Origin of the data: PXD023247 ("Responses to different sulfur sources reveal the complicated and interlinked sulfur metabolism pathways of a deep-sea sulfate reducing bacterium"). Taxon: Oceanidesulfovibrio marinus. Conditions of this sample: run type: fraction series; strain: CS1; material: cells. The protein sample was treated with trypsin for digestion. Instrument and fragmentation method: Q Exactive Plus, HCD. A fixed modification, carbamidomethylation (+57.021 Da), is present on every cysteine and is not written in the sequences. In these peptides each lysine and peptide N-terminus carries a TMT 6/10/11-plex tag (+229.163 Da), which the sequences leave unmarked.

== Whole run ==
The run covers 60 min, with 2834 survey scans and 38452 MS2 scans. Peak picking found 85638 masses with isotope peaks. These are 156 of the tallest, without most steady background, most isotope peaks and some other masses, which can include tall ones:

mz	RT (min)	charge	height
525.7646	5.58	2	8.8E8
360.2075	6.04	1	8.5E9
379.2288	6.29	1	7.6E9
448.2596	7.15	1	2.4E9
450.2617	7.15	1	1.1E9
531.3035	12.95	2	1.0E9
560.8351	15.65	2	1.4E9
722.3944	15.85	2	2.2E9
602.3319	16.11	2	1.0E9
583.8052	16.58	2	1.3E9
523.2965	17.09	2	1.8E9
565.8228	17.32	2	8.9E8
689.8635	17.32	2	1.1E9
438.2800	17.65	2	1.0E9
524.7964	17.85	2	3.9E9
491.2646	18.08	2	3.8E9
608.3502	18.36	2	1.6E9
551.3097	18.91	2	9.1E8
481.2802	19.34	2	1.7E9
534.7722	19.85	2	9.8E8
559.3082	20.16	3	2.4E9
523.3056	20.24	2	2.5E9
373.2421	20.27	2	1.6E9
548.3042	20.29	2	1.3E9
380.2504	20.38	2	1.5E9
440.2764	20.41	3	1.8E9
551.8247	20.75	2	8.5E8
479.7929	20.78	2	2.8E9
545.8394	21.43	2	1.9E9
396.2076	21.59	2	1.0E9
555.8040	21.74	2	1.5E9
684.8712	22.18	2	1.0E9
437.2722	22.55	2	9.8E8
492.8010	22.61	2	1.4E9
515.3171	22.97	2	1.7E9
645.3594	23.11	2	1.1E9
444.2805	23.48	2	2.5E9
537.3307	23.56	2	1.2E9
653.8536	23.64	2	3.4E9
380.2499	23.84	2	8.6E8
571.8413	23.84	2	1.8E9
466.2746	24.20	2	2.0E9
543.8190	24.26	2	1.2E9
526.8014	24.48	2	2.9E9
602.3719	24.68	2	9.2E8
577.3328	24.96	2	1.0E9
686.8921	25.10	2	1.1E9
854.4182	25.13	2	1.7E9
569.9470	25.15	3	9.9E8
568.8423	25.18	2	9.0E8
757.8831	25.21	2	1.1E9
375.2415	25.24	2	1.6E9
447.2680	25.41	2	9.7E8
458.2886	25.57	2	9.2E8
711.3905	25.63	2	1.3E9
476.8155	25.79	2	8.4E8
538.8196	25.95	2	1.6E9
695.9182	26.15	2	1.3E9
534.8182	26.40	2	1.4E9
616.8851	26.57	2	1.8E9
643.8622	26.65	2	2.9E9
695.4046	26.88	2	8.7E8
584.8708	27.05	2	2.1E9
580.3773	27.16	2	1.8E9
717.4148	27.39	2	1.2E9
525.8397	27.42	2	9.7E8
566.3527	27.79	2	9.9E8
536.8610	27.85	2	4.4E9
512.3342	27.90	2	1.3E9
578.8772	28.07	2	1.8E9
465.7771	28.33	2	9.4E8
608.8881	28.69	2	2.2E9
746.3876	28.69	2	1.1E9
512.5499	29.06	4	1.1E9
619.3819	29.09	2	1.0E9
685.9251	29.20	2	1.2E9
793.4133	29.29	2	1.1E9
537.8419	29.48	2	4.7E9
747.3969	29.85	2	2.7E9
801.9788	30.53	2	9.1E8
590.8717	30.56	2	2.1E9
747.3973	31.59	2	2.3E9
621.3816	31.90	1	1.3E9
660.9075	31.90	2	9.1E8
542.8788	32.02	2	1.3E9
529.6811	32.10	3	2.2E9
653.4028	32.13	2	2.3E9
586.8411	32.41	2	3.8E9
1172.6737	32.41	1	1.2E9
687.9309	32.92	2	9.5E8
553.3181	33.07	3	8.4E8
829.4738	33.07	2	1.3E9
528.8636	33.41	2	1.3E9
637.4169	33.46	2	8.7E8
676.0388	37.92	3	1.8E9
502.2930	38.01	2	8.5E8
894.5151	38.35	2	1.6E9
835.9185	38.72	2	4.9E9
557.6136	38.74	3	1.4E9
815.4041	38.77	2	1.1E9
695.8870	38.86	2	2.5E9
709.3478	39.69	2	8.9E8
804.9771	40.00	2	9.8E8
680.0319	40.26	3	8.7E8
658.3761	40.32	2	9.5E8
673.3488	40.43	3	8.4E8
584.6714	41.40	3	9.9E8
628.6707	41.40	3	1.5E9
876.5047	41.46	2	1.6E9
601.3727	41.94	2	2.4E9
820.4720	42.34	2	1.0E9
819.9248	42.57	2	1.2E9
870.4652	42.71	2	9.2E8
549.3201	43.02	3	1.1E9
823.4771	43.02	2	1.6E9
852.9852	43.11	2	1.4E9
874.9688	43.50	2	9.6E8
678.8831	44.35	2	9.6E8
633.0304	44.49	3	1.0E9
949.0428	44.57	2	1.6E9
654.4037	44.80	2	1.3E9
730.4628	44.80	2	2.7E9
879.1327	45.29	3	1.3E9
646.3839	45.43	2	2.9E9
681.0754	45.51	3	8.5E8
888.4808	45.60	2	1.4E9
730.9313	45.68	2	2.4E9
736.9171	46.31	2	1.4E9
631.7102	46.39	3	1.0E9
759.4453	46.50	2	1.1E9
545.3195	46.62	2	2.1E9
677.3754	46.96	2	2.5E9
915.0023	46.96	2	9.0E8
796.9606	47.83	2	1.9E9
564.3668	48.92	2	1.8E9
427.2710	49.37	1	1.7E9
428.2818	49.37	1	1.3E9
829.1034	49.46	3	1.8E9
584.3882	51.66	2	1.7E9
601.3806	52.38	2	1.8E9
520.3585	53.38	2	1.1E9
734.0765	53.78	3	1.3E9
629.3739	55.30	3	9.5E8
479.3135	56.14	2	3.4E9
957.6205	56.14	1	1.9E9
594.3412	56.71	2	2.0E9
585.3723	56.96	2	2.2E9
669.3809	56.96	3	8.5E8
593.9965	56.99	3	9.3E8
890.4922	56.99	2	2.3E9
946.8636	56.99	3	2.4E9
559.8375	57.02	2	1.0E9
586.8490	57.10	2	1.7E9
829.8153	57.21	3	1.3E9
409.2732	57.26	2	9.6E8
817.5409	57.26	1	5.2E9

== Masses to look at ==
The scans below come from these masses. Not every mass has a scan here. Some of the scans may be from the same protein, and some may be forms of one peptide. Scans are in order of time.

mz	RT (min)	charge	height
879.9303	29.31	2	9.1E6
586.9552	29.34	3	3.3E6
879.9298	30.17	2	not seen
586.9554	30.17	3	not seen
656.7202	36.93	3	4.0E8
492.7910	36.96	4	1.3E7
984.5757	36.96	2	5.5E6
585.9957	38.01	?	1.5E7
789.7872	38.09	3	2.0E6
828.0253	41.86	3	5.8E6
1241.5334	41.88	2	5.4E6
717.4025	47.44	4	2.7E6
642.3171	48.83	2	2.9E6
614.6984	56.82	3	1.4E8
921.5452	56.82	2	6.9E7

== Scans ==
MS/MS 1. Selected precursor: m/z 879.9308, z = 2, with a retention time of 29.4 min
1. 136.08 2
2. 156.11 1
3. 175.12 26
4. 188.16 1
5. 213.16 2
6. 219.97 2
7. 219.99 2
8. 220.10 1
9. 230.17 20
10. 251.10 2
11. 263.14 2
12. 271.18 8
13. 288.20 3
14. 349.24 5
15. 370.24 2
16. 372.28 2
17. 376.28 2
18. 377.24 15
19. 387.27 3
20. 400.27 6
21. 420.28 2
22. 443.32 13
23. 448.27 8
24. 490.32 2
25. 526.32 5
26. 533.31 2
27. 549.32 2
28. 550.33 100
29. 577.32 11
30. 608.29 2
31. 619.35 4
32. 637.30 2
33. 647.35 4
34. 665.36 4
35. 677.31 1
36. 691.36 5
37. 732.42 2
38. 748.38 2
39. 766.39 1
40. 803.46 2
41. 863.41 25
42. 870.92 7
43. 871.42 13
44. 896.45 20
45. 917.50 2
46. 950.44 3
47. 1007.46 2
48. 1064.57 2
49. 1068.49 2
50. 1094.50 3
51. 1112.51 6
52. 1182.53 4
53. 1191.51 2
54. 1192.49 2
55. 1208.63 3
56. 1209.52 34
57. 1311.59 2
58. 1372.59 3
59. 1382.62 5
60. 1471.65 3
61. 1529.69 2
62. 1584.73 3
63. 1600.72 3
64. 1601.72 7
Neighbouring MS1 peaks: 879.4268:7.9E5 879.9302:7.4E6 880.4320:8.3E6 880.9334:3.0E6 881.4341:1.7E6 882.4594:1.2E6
Fragment matches: y1 175.12 | y2 288.20 | y3 387.27 | y4 550.33 | y5 665.36 | y8 896.45 | y10 1068.49 | y11 1182.53 | y12 1311.59 | y13 1382.62 | b1 377.24 | b2 448.27 | b3 577.32 | b4 691.36 | b5 748.38 | b6 863.41 | b7 950.44 | b8 1007.46 | b9 1094.50 | b10 1209.52 | b11 1372.59 | b12 1471.65 | b13 1584.73 | y2-NH3 271.18 | y3-NH3 370.24 | y4-NH3 533.31 | b10-H2O 1191.51 | b10-NH3 1192.49 | a1 349.24 | a2 420.28 | a3 549.32 | p-H2O^2 870.92 | p-NH3^2 871.42 | VI internal 213.16 | YV internal 263.14 | immonium Y 136.08 | whole tag 230.17
Sequences that fit:
  FAENGDSGSN[Deamidated]YVIR: 0.99

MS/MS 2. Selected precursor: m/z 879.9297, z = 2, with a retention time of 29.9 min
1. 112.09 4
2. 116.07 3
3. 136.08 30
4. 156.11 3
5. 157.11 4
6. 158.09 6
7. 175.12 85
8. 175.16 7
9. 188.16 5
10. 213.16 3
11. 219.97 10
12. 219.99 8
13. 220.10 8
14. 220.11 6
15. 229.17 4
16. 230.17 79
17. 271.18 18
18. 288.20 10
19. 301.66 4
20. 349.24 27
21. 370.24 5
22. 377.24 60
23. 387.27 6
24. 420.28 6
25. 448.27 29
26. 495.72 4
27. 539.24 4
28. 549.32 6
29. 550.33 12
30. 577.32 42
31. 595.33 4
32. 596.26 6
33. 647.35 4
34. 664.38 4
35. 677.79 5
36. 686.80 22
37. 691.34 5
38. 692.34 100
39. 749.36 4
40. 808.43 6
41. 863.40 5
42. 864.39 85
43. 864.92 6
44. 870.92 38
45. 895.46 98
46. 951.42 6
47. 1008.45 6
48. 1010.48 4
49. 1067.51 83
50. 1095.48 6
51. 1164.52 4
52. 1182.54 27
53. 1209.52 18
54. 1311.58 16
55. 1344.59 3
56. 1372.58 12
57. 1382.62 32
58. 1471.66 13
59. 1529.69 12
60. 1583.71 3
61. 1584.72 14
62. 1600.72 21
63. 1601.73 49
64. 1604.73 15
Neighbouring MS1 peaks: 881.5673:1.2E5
The same precursor as scan 1. A modification may sit on another residue here, which would move the fragments between the two sites. The peaks in common include scan 1's b13, y1, y2, y3, y4, y11, y12 and y13.
Fragment matches: y1 175.12 | y2 288.20 | y3 387.27 | y4 550.33 | y5 664.38 | y7 808.43 | y8 895.46 | y9 1010.48 | y10 1067.51 | y11 1182.54 | y12 1311.58 | y13 1382.62 | b1 377.24 | b2 448.27 | b3 577.32 | b4 692.34 | b5 749.36 | b6 864.39 | b7 951.42 | b8 1008.45 | b9 1095.48 | b10 1209.52 | b11 1372.58 | b12 1471.66 | b13 1584.72 | y1-H2O 157.11 | y1-NH3 158.09 | y2-NH3 271.18 | y3-NH3 370.24 | y5-NH3 647.35 | y11-H2O 1164.52 | a1 349.24 | a2 420.28 | a3 549.32 | a11 1344.59 | p-H2O^2 870.92 | VI internal 213.16 | immonium R-NH3 112.09 | immonium Y 136.08 | whole tag 230.17
Sequences that fit:
  FAEN[Deamidated]GDSGSNYVIR: 0.99

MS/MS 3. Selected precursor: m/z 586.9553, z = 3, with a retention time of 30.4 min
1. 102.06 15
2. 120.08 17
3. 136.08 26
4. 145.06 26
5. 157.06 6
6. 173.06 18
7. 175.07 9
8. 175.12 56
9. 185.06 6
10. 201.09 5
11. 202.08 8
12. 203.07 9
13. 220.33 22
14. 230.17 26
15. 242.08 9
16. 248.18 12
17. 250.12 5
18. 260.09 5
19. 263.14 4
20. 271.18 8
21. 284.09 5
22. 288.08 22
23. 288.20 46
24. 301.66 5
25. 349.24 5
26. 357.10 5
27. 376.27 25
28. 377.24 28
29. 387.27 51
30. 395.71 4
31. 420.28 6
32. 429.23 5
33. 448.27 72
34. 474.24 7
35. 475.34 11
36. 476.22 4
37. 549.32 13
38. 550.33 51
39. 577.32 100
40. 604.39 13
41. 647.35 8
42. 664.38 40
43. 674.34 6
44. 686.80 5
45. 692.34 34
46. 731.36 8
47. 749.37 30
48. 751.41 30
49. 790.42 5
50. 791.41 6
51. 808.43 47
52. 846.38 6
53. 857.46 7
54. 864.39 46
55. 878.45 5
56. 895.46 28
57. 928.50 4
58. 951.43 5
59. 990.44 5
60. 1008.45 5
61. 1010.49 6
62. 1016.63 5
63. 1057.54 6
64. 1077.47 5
Same neutral mass as scan 2, at another charge. Shared peaks include that scan's y1, y2, y3, y4, y5, y7, y8 and y9.
Fragment matches: y1 175.12 | y2 288.20 | y3 387.27 | y4 550.33 | y5 664.38 | y6 751.41 | y7 808.43 | y8 895.46 | y9 1010.49 | b1 377.24 | b2 448.27 | b3 577.32 | b4 692.34 | b5 749.37 | b6 864.39 | b7 951.43 | b8 1008.45 | y2-NH3 271.18 | y5-NH3 647.35 | y7-H2O 790.42 | y7-H2O^2 395.71 | b4-H2O 674.34 | b5-H2O 731.36 | b6-H2O 846.38 | b8-H2O 990.44 | b9-H2O 1077.47 | a1 349.24 | a2 420.28 | a3 549.32 | SG internal 145.06 | N[Deamidated]G internal 173.06 | DS-CO internal 175.07 | DS-H2O internal 185.06 | AE internal 201.09 | SN internal 202.08 | DS internal 203.07 | GDS-H2O internal 242.08 | GDS internal 260.09 | YV internal 263.14 | N[Deamidated]GD internal 288.08 | immonium E 102.06 | immonium F 120.08 | immonium Y 136.08 | whole tag 230.17
Sequences that fit:
  FAEN[Deamidated]GDSGSNYVIR: 0.99

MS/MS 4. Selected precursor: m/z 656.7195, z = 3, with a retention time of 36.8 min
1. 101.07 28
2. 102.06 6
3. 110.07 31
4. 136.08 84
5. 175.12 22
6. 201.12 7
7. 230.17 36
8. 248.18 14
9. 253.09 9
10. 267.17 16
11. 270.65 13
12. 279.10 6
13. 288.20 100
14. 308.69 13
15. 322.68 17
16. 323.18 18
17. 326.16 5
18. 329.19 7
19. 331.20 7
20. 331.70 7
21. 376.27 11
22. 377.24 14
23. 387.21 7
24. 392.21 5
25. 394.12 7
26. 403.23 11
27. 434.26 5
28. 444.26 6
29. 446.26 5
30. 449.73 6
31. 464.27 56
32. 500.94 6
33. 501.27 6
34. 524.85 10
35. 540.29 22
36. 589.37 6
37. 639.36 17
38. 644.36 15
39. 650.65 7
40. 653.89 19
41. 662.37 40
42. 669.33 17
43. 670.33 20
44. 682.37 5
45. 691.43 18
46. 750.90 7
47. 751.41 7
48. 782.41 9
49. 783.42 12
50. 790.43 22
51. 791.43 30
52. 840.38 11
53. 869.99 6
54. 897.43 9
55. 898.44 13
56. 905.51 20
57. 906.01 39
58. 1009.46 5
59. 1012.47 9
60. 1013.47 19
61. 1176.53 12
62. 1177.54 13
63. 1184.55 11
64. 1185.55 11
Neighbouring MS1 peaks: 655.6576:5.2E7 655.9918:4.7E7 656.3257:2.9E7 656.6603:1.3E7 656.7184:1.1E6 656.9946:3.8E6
Fragment matches: y1 376.27 | y4 691.43 | y5^2 524.85 | y6^2 589.37 | y7^2 653.89 | b2 434.26 | b4 662.37 | b7^2 639.36 | b4-H2O 644.36 | immonium E 102.06 | whole tag 230.17
Sequences that fit:
  GFIDEEKPAFK: 0.85

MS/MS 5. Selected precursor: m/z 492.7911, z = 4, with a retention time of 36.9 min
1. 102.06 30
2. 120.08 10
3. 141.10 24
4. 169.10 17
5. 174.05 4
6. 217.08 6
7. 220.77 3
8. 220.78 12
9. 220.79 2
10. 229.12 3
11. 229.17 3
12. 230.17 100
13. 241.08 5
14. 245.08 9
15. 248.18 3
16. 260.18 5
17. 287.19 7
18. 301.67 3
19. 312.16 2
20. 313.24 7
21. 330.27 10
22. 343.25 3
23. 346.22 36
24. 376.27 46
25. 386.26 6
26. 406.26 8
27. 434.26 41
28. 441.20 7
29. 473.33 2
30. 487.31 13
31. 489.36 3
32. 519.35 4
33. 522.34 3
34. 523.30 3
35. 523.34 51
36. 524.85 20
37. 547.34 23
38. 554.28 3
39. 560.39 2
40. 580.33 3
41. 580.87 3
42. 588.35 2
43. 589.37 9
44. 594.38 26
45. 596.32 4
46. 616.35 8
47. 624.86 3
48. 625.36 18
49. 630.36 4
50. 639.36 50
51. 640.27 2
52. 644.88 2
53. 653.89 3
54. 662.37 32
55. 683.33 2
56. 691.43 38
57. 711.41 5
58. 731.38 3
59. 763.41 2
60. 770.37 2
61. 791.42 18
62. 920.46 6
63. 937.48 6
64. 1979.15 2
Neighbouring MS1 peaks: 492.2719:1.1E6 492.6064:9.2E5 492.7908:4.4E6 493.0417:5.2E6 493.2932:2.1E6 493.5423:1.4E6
The same neutral mass as scan 4, at another charge and at about the same time. The peaks in common include scan 4's b2, b4, b7^2, y1, y4, y5^2, y6^2 and y7^2.
Fragment matches: y1 376.27 | y2 523.34 | y3 594.38 | y4 691.43 | y4^2 346.22 | y5^2 524.85 | y6^2 589.37 | y7^2 653.89 | y8^2 711.41 | b1 287.19 | b2 434.26 | b3 547.34 | b4 662.37 | b5 791.42 | b6 920.46 | b7^2 639.36 | y7-H2O^2 644.88 | b7-H2O^2 630.36 | a2 406.26 | a3 519.35 | a5 763.41 | PA-CO internal 141.10 | PA internal 169.10 | DE-CO internal 217.08 | ID internal 229.12 | DE internal 245.08 | EK internal 487.31 | EEK internal 616.35 | DEEK internal 731.38 | immonium E 102.06 | immonium F 120.08 | whole tag 230.17
Sequences that fit:
  GFIDEEKPAFK: 0.99

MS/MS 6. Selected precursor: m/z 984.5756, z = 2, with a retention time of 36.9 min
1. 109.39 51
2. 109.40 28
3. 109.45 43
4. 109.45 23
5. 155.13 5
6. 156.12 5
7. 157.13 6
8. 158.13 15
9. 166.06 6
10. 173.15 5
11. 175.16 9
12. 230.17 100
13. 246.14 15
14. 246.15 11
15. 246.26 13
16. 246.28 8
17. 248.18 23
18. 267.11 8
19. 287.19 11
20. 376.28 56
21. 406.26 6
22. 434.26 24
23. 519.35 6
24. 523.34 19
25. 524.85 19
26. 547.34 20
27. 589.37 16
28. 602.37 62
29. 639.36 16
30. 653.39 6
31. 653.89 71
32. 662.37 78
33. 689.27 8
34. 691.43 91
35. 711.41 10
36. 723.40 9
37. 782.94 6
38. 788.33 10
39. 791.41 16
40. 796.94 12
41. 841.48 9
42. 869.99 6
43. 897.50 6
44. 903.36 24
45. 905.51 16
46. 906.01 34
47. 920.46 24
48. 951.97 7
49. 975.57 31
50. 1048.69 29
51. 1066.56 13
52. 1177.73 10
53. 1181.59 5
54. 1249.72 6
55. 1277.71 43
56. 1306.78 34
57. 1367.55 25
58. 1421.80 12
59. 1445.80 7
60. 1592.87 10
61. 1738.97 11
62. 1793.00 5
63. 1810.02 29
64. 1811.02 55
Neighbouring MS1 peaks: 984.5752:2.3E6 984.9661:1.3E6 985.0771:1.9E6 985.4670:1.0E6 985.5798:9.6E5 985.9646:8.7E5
Same neutral mass as scan 4, in a different charge state and at about the same time. Recurring here: scan 4's b2, b4, b7^2, y1, y4, y5^2, y6^2 and y7^2.
Fragment matches: y1 376.28 | y2 523.34 | y4 691.43 | y5 1048.69 | y5^2 524.85 | y6 1177.73 | y6^2 589.37 | y7 1306.78 | y7^2 653.89 | y8 1421.80 | y8^2 711.41 | y10^2 841.48 | b1 287.19 | b2 434.26 | b3 547.34 | b4 662.37 | b5 791.41 | b6 920.46 | b7 1277.71 | b7^2 639.36 | b9 1445.80 | b9^2 723.40 | b10 1592.87 | b10^2 796.94 | a2 406.26 | a3 519.35 | a7 1249.72 | p-H2O^2 975.57 | whole tag 230.17
Sequences that fit:
  GFIDEEKPAFK: 0.99

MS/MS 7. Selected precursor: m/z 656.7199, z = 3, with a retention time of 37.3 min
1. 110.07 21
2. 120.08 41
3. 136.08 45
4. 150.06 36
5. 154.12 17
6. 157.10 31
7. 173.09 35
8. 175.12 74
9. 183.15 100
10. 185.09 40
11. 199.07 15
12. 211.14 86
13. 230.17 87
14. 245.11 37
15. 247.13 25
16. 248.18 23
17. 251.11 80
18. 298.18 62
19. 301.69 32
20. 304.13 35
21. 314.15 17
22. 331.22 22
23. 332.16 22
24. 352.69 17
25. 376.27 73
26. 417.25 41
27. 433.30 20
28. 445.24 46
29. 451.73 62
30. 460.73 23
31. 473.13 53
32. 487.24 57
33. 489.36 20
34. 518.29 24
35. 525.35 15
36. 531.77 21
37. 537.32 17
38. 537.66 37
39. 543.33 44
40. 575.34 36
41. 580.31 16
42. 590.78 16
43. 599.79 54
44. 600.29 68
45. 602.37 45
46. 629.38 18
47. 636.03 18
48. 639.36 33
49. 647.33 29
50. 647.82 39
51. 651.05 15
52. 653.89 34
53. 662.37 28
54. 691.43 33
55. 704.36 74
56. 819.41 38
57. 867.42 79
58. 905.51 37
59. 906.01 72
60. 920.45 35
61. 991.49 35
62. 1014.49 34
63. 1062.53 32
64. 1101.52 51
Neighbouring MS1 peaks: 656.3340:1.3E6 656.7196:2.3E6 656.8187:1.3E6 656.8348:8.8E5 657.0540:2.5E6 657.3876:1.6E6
The same precursor as scan 4. The peaks in common include scan 4's b4, b7^2, y1, y4 and y7^2.
Fragment matches: y1 376.27 | y4 691.43 | y7^2 653.89 | b4 662.37 | b6 920.45 | b7^2 639.36 | immonium F 120.08 | whole tag 230.17
Sequences that fit:
  GFIDEEKPAFK: 0.50

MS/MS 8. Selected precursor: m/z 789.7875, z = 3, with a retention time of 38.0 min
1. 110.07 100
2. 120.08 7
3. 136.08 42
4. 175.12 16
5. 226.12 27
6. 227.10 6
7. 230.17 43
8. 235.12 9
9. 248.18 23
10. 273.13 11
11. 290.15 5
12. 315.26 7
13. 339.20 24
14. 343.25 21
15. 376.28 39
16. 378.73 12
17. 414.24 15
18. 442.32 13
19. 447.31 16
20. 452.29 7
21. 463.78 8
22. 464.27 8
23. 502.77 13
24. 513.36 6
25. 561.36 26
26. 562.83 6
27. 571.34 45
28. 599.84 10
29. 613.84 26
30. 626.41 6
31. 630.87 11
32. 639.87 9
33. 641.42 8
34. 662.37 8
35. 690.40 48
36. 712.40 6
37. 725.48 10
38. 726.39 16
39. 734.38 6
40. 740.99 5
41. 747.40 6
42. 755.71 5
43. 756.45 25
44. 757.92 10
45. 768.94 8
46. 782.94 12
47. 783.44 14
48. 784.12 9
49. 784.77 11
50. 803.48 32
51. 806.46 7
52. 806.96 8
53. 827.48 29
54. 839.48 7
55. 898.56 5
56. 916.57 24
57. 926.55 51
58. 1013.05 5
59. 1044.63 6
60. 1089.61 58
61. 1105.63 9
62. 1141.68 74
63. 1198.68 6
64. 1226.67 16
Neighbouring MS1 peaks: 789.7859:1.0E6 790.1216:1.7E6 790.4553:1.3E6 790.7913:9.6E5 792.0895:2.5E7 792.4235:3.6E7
Fragment matches: y1 376.28 | y2 447.31 | y3 561.36 | y4 690.40 | y5 803.48 | y6 916.57 | y7 1044.63 | y8 1141.68 | y8^2 571.34 | y9^2 639.87 | y12^2 806.46 | y16^2 1013.05 | b1 343.25 | b2 442.32 | b3 513.36 | b4 641.42 | b5 756.45 | b6 827.48 | b7 926.55 | b8 1089.61 | b9 1226.67 | b9^2 613.84 | b10^2 662.37 | b11^2 726.39 | b12^2 782.94 | b13^2 839.48 | y6-H2O 898.56 | y8-NH3^2 562.83 | y9-H2O^2 630.87 | y10-H2O^2 712.40 | a1 315.26 | a9 1198.68 | p-NH3^3 784.12 | PQ internal 226.12 | HP internal 235.12 | PQL internal 339.20 | PQLI internal 452.29 | immonium H 110.07 | immonium Y 136.08 | whole tag 230.17 | b12^2 M+1 783.44 | y12^2 M+1 806.96
Sequences that fit:
  IVAQDAVYHPQLIENAK: 0.99

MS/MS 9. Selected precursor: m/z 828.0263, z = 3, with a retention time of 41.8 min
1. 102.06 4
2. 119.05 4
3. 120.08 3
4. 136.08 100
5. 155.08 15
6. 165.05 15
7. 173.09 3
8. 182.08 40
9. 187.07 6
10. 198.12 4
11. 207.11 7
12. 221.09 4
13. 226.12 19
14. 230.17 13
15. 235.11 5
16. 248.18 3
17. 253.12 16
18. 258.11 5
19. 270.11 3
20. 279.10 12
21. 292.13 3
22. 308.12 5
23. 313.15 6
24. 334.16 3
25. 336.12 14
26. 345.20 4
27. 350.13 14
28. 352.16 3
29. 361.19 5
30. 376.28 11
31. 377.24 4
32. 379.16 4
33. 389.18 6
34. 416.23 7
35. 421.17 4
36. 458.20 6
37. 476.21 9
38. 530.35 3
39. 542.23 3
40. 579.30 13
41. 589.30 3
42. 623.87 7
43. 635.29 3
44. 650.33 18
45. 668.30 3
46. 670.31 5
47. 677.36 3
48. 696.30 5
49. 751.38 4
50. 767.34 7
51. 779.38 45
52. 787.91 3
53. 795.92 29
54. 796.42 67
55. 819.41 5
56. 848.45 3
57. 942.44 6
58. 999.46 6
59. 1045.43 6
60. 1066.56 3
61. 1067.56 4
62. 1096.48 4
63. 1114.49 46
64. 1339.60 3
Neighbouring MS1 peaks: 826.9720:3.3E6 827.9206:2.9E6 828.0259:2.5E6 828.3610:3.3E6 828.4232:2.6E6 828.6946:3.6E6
Fragment matches: y1 182.08 | y2 253.12 | b1 345.20 | b2 416.23 | b3 579.30 | b4 650.33 | b5 779.38 | b6 942.44 | b7 999.46 | b8 1114.49 | b11 1339.60 | y2-H2O 235.11 | y4-H2O 421.17 | b8-H2O 1096.48 | a5 751.38 | PG internal 155.08 | DA internal 187.07 | YG internal 221.09 | PGA internal 226.12 | DAA internal 258.11 | GDP internal 270.11 | YD internal 279.10 | GAY internal 292.13 | YSG internal 308.12 | YGD internal 336.12 | EYG internal 350.13 | GAYS internal 379.16 | PGAY internal 389.18 | PGAYS internal 476.21 | immonium E 102.06 | immonium Y 136.08 | whole tag 230.17
Sequences that fit:
  DAYAEYGDPGAYSGYAYDAAY: 0.99

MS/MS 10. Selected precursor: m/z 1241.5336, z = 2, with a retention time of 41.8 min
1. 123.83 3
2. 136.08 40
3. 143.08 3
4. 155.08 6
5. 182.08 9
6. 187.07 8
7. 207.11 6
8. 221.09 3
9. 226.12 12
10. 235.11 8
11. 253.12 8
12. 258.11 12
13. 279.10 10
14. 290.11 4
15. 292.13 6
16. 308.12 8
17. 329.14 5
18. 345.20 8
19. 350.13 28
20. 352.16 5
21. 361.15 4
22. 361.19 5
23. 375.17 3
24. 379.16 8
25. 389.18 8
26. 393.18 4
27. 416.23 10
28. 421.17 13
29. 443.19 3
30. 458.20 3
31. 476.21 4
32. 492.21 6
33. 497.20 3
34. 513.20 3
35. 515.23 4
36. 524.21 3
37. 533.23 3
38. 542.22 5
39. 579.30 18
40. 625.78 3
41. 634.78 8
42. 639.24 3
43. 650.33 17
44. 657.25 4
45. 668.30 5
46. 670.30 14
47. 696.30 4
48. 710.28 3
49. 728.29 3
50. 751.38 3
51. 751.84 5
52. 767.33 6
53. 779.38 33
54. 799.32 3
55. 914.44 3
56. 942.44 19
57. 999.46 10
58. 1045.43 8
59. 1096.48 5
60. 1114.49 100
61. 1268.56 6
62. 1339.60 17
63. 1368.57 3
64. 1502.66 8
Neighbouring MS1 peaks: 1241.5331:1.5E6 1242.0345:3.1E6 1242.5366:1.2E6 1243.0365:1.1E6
The same neutral mass as scan 9, in a different charge state and at about the same time. The peaks in common include that scan's b4, b5, b6, b7, b8, b11, y1 and y2.
Fragment matches: y1 182.08 | y2 253.12 | y13 1368.57 | b1 345.20 | b2 416.23 | b3 579.30 | b4 650.33 | b5 779.38 | b6 942.44 | b7 999.46 | b8 1114.49 | b10 1268.56 | b11 1339.60 | b12 1502.66 | y2-H2O 235.11 | y4-H2O 421.17 | b8-H2O 1096.48 | a5 751.38 | a6 914.44 | AA internal 143.08 | PG internal 155.08 | DA internal 187.07 | YG internal 221.09 | PGA internal 226.12 | DAA internal 258.11 | YD internal 279.10 | YSG-H2O internal 290.11 | GAY internal 292.13 | YSG internal 308.12 | EYG internal 350.13 | GAYS internal 379.16 | PGAY internal 389.18 | PGAYS internal 476.21 | YAYD internal 513.20 | PGAYSG internal 533.23 | immonium Y 136.08
Sequences that fit:
  DAYAEYGDPGAYSGYAYDAAY: 0.99

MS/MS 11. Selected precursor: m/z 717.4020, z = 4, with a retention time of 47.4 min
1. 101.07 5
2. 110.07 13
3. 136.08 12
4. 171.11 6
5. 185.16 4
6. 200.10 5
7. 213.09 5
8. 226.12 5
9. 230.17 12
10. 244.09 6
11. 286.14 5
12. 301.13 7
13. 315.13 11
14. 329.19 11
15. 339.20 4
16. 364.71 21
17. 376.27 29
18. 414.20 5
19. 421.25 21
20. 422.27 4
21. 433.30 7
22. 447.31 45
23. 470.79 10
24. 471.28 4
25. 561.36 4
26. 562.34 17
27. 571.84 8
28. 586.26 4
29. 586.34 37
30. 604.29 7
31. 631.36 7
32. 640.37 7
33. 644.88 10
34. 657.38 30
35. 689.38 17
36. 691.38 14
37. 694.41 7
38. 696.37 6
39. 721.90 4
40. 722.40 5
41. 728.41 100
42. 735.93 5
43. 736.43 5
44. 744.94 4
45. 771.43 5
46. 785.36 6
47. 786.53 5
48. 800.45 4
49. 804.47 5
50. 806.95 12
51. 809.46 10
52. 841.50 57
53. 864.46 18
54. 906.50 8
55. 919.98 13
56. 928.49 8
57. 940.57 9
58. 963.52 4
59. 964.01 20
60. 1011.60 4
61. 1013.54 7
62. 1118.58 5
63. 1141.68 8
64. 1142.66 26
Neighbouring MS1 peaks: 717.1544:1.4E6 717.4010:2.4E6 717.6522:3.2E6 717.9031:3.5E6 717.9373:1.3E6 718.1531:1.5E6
Fragment matches: y1 376.27 | y2 447.31 | y3 562.34 | y4 691.38 | y5 804.47 | y8 1142.66 | y8^2 571.84 | y9^2 640.37 | y10^2 721.90 | y11^2 771.43 | y12^2 806.95 | y13^2 864.46 | y14^2 928.49 | y15^2 964.01 | y16^2 1013.54 | b4 586.34 | b5 657.38 | b6 728.41 | b7 841.50 | b8 940.57 | b9 1011.60 | y9-H2O^2 631.36 | y14-NH3^2 919.98 | GI internal 171.11 | AQ internal 200.10 | PQ internal 226.12 | QD internal 244.09 | GID internal 286.14 | YH internal 301.13 | AQD internal 315.13 | PQL internal 339.20 | VAQD internal 414.20 | immonium Q 101.07 | immonium H 110.07 | immonium Y 136.08 | whole tag 230.17 | y10^2 M+1 722.40
Sequences that fit:
  AGIDAAIVAQDAVYHPQLIEN[Deamidated]AK: 0.99

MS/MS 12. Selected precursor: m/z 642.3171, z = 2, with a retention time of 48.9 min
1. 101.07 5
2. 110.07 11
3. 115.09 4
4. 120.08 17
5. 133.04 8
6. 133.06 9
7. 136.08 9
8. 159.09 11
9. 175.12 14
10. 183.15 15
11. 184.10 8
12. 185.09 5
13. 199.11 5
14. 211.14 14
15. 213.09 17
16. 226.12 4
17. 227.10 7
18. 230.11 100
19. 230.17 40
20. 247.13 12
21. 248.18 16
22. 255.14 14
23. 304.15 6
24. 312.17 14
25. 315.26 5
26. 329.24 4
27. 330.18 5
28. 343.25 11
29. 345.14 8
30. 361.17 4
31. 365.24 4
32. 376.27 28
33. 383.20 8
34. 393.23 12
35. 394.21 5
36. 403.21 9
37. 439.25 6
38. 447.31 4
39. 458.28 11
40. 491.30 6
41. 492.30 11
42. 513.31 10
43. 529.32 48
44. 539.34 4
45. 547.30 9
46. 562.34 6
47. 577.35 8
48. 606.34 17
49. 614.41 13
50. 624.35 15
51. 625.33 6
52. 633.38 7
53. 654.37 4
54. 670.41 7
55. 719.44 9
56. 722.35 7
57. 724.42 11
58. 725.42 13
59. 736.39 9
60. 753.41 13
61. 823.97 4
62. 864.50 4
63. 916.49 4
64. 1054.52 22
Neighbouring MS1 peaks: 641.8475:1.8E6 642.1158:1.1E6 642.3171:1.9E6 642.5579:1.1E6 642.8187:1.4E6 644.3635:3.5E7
Fragment matches: y1 133.06 | y2 230.11 | y3 345.14 | b1 393.23 | b2 492.30 | b3 606.34 | b4 753.41 | b6 1054.52 | y2-NH3 213.09 | b4-NH3 736.39 | a1 365.24 | a4 725.42 | immonium F 120.08 | immonium Y 136.08 | immonium W 159.09 | whole tag 230.17
Sequences that fit:
  YVNFWDPN: 0.99

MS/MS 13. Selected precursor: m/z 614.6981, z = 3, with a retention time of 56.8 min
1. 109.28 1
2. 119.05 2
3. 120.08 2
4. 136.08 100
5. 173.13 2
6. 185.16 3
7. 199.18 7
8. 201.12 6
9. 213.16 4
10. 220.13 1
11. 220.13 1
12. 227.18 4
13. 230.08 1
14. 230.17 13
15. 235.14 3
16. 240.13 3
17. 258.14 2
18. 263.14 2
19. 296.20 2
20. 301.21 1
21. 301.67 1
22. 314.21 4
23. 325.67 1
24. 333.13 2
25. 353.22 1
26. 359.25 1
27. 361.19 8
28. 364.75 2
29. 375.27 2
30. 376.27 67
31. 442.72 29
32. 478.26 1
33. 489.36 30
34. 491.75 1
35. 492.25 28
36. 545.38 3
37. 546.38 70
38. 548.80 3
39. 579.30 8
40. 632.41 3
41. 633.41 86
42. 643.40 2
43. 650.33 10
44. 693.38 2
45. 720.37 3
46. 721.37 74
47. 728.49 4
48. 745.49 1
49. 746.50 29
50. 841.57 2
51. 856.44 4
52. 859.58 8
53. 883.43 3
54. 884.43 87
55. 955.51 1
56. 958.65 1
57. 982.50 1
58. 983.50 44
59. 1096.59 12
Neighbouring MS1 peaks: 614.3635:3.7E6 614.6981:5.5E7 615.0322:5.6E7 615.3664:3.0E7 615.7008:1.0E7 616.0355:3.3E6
Fragment matches: y1 376.27 | y2 489.36 | y3 546.38 | y4 633.41 | y5 746.50 | y6 859.58 | y7 958.65 | b1 301.21 | b3 579.30 | b4 650.33 | b5 721.37 | b6 884.43 | b7 983.50 | b8 1096.59 | y1-NH3 359.25 | y5-H2O 728.49 | y5-H2O^2 364.75 | y6-H2O 841.57 | a5 693.38 | a6 856.44 | a7 955.51 | LS-CO internal 173.13 | VL-CO internal 185.16 | LL-CO internal 199.18 | LS internal 201.12 | VL internal 213.16 | LL internal 227.18 | YV-CO internal 235.14 | LSG-H2O internal 240.13 | LSG internal 258.14 | YV internal 263.14 | LLS-H2O internal 296.20 | LLS internal 314.21 | immonium Y 136.08 | whole tag 230.17
Sequences that fit:
  AYDAAYVLLSGIK: 0.99

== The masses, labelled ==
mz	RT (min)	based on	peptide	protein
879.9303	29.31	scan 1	FAENGDSGSN[Deamidated]YVIR	Branched-chain amino acid ABC transporter substrate-binding protein (A0A6P1ZNW6)
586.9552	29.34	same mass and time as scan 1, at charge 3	FAENGDSGSN[Deamidated]YVIR	Branched-chain amino acid ABC transporter substrate-binding protein (A0A6P1ZNW6)
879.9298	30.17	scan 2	FAEN[Deamidated]GDSGSNYVIR	Branched-chain amino acid ABC transporter substrate-binding protein (A0A6P1ZNW6)
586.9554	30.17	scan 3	FAEN[Deamidated]GDSGSNYVIR	Branched-chain amino acid ABC transporter substrate-binding protein (A0A6P1ZNW6)
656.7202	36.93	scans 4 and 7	GFIDEEKPAFK	Branched-chain amino acid ABC transporter substrate-binding protein (A0A6P1ZNW6)
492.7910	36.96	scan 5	GFIDEEKPAFK	Branched-chain amino acid ABC transporter substrate-binding protein (A0A6P1ZNW6)
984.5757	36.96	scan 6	GFIDEEKPAFK	Branched-chain amino acid ABC transporter substrate-binding protein (A0A6P1ZNW6)
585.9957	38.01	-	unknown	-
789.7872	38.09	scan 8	IVAQDAVYHPQLIENAK	Branched-chain amino acid ABC transporter substrate-binding protein (A0A6P1ZNW6)
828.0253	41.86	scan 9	DAYAEYGDPGAYSGYAYDAAY	Branched-chain amino acid ABC transporter substrate-binding protein (A0A6P1ZNW6)
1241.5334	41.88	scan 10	DAYAEYGDPGAYSGYAYDAAY	Branched-chain amino acid ABC transporter substrate-binding protein (A0A6P1ZNW6)
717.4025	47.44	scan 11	AGIDAAIVAQDAVYHPQLIEN[Deamidated]AK	Branched-chain amino acid ABC transporter substrate-binding protein (A0A6P1ZNW6)
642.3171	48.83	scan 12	YVNFWDPN	Branched-chain amino acid ABC transporter substrate-binding protein (A0A6P1ZNW6)
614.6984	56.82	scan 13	AYDAAYVLLSGIK	Branched-chain amino acid ABC transporter substrate-binding protein (A0A6P1ZNW6)
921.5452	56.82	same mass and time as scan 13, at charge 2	AYDAAYVLLSGIK	Branched-chain amino acid ABC transporter substrate-binding protein (A0A6P1ZNW6)

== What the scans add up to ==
- Scans 1, 2, 3, 4, 5, 6, 8, 9, 10, 11, 12 and 13: 7 peptides of Branched-chain amino acid ABC transporter substrate-binding protein (DQK91_04950, A0A6P1ZNW6). These scans cover residues 243-265, 276-286, 290-317, 345-358 and 365-372 of its 377 residues. Scan 7 may belong here too.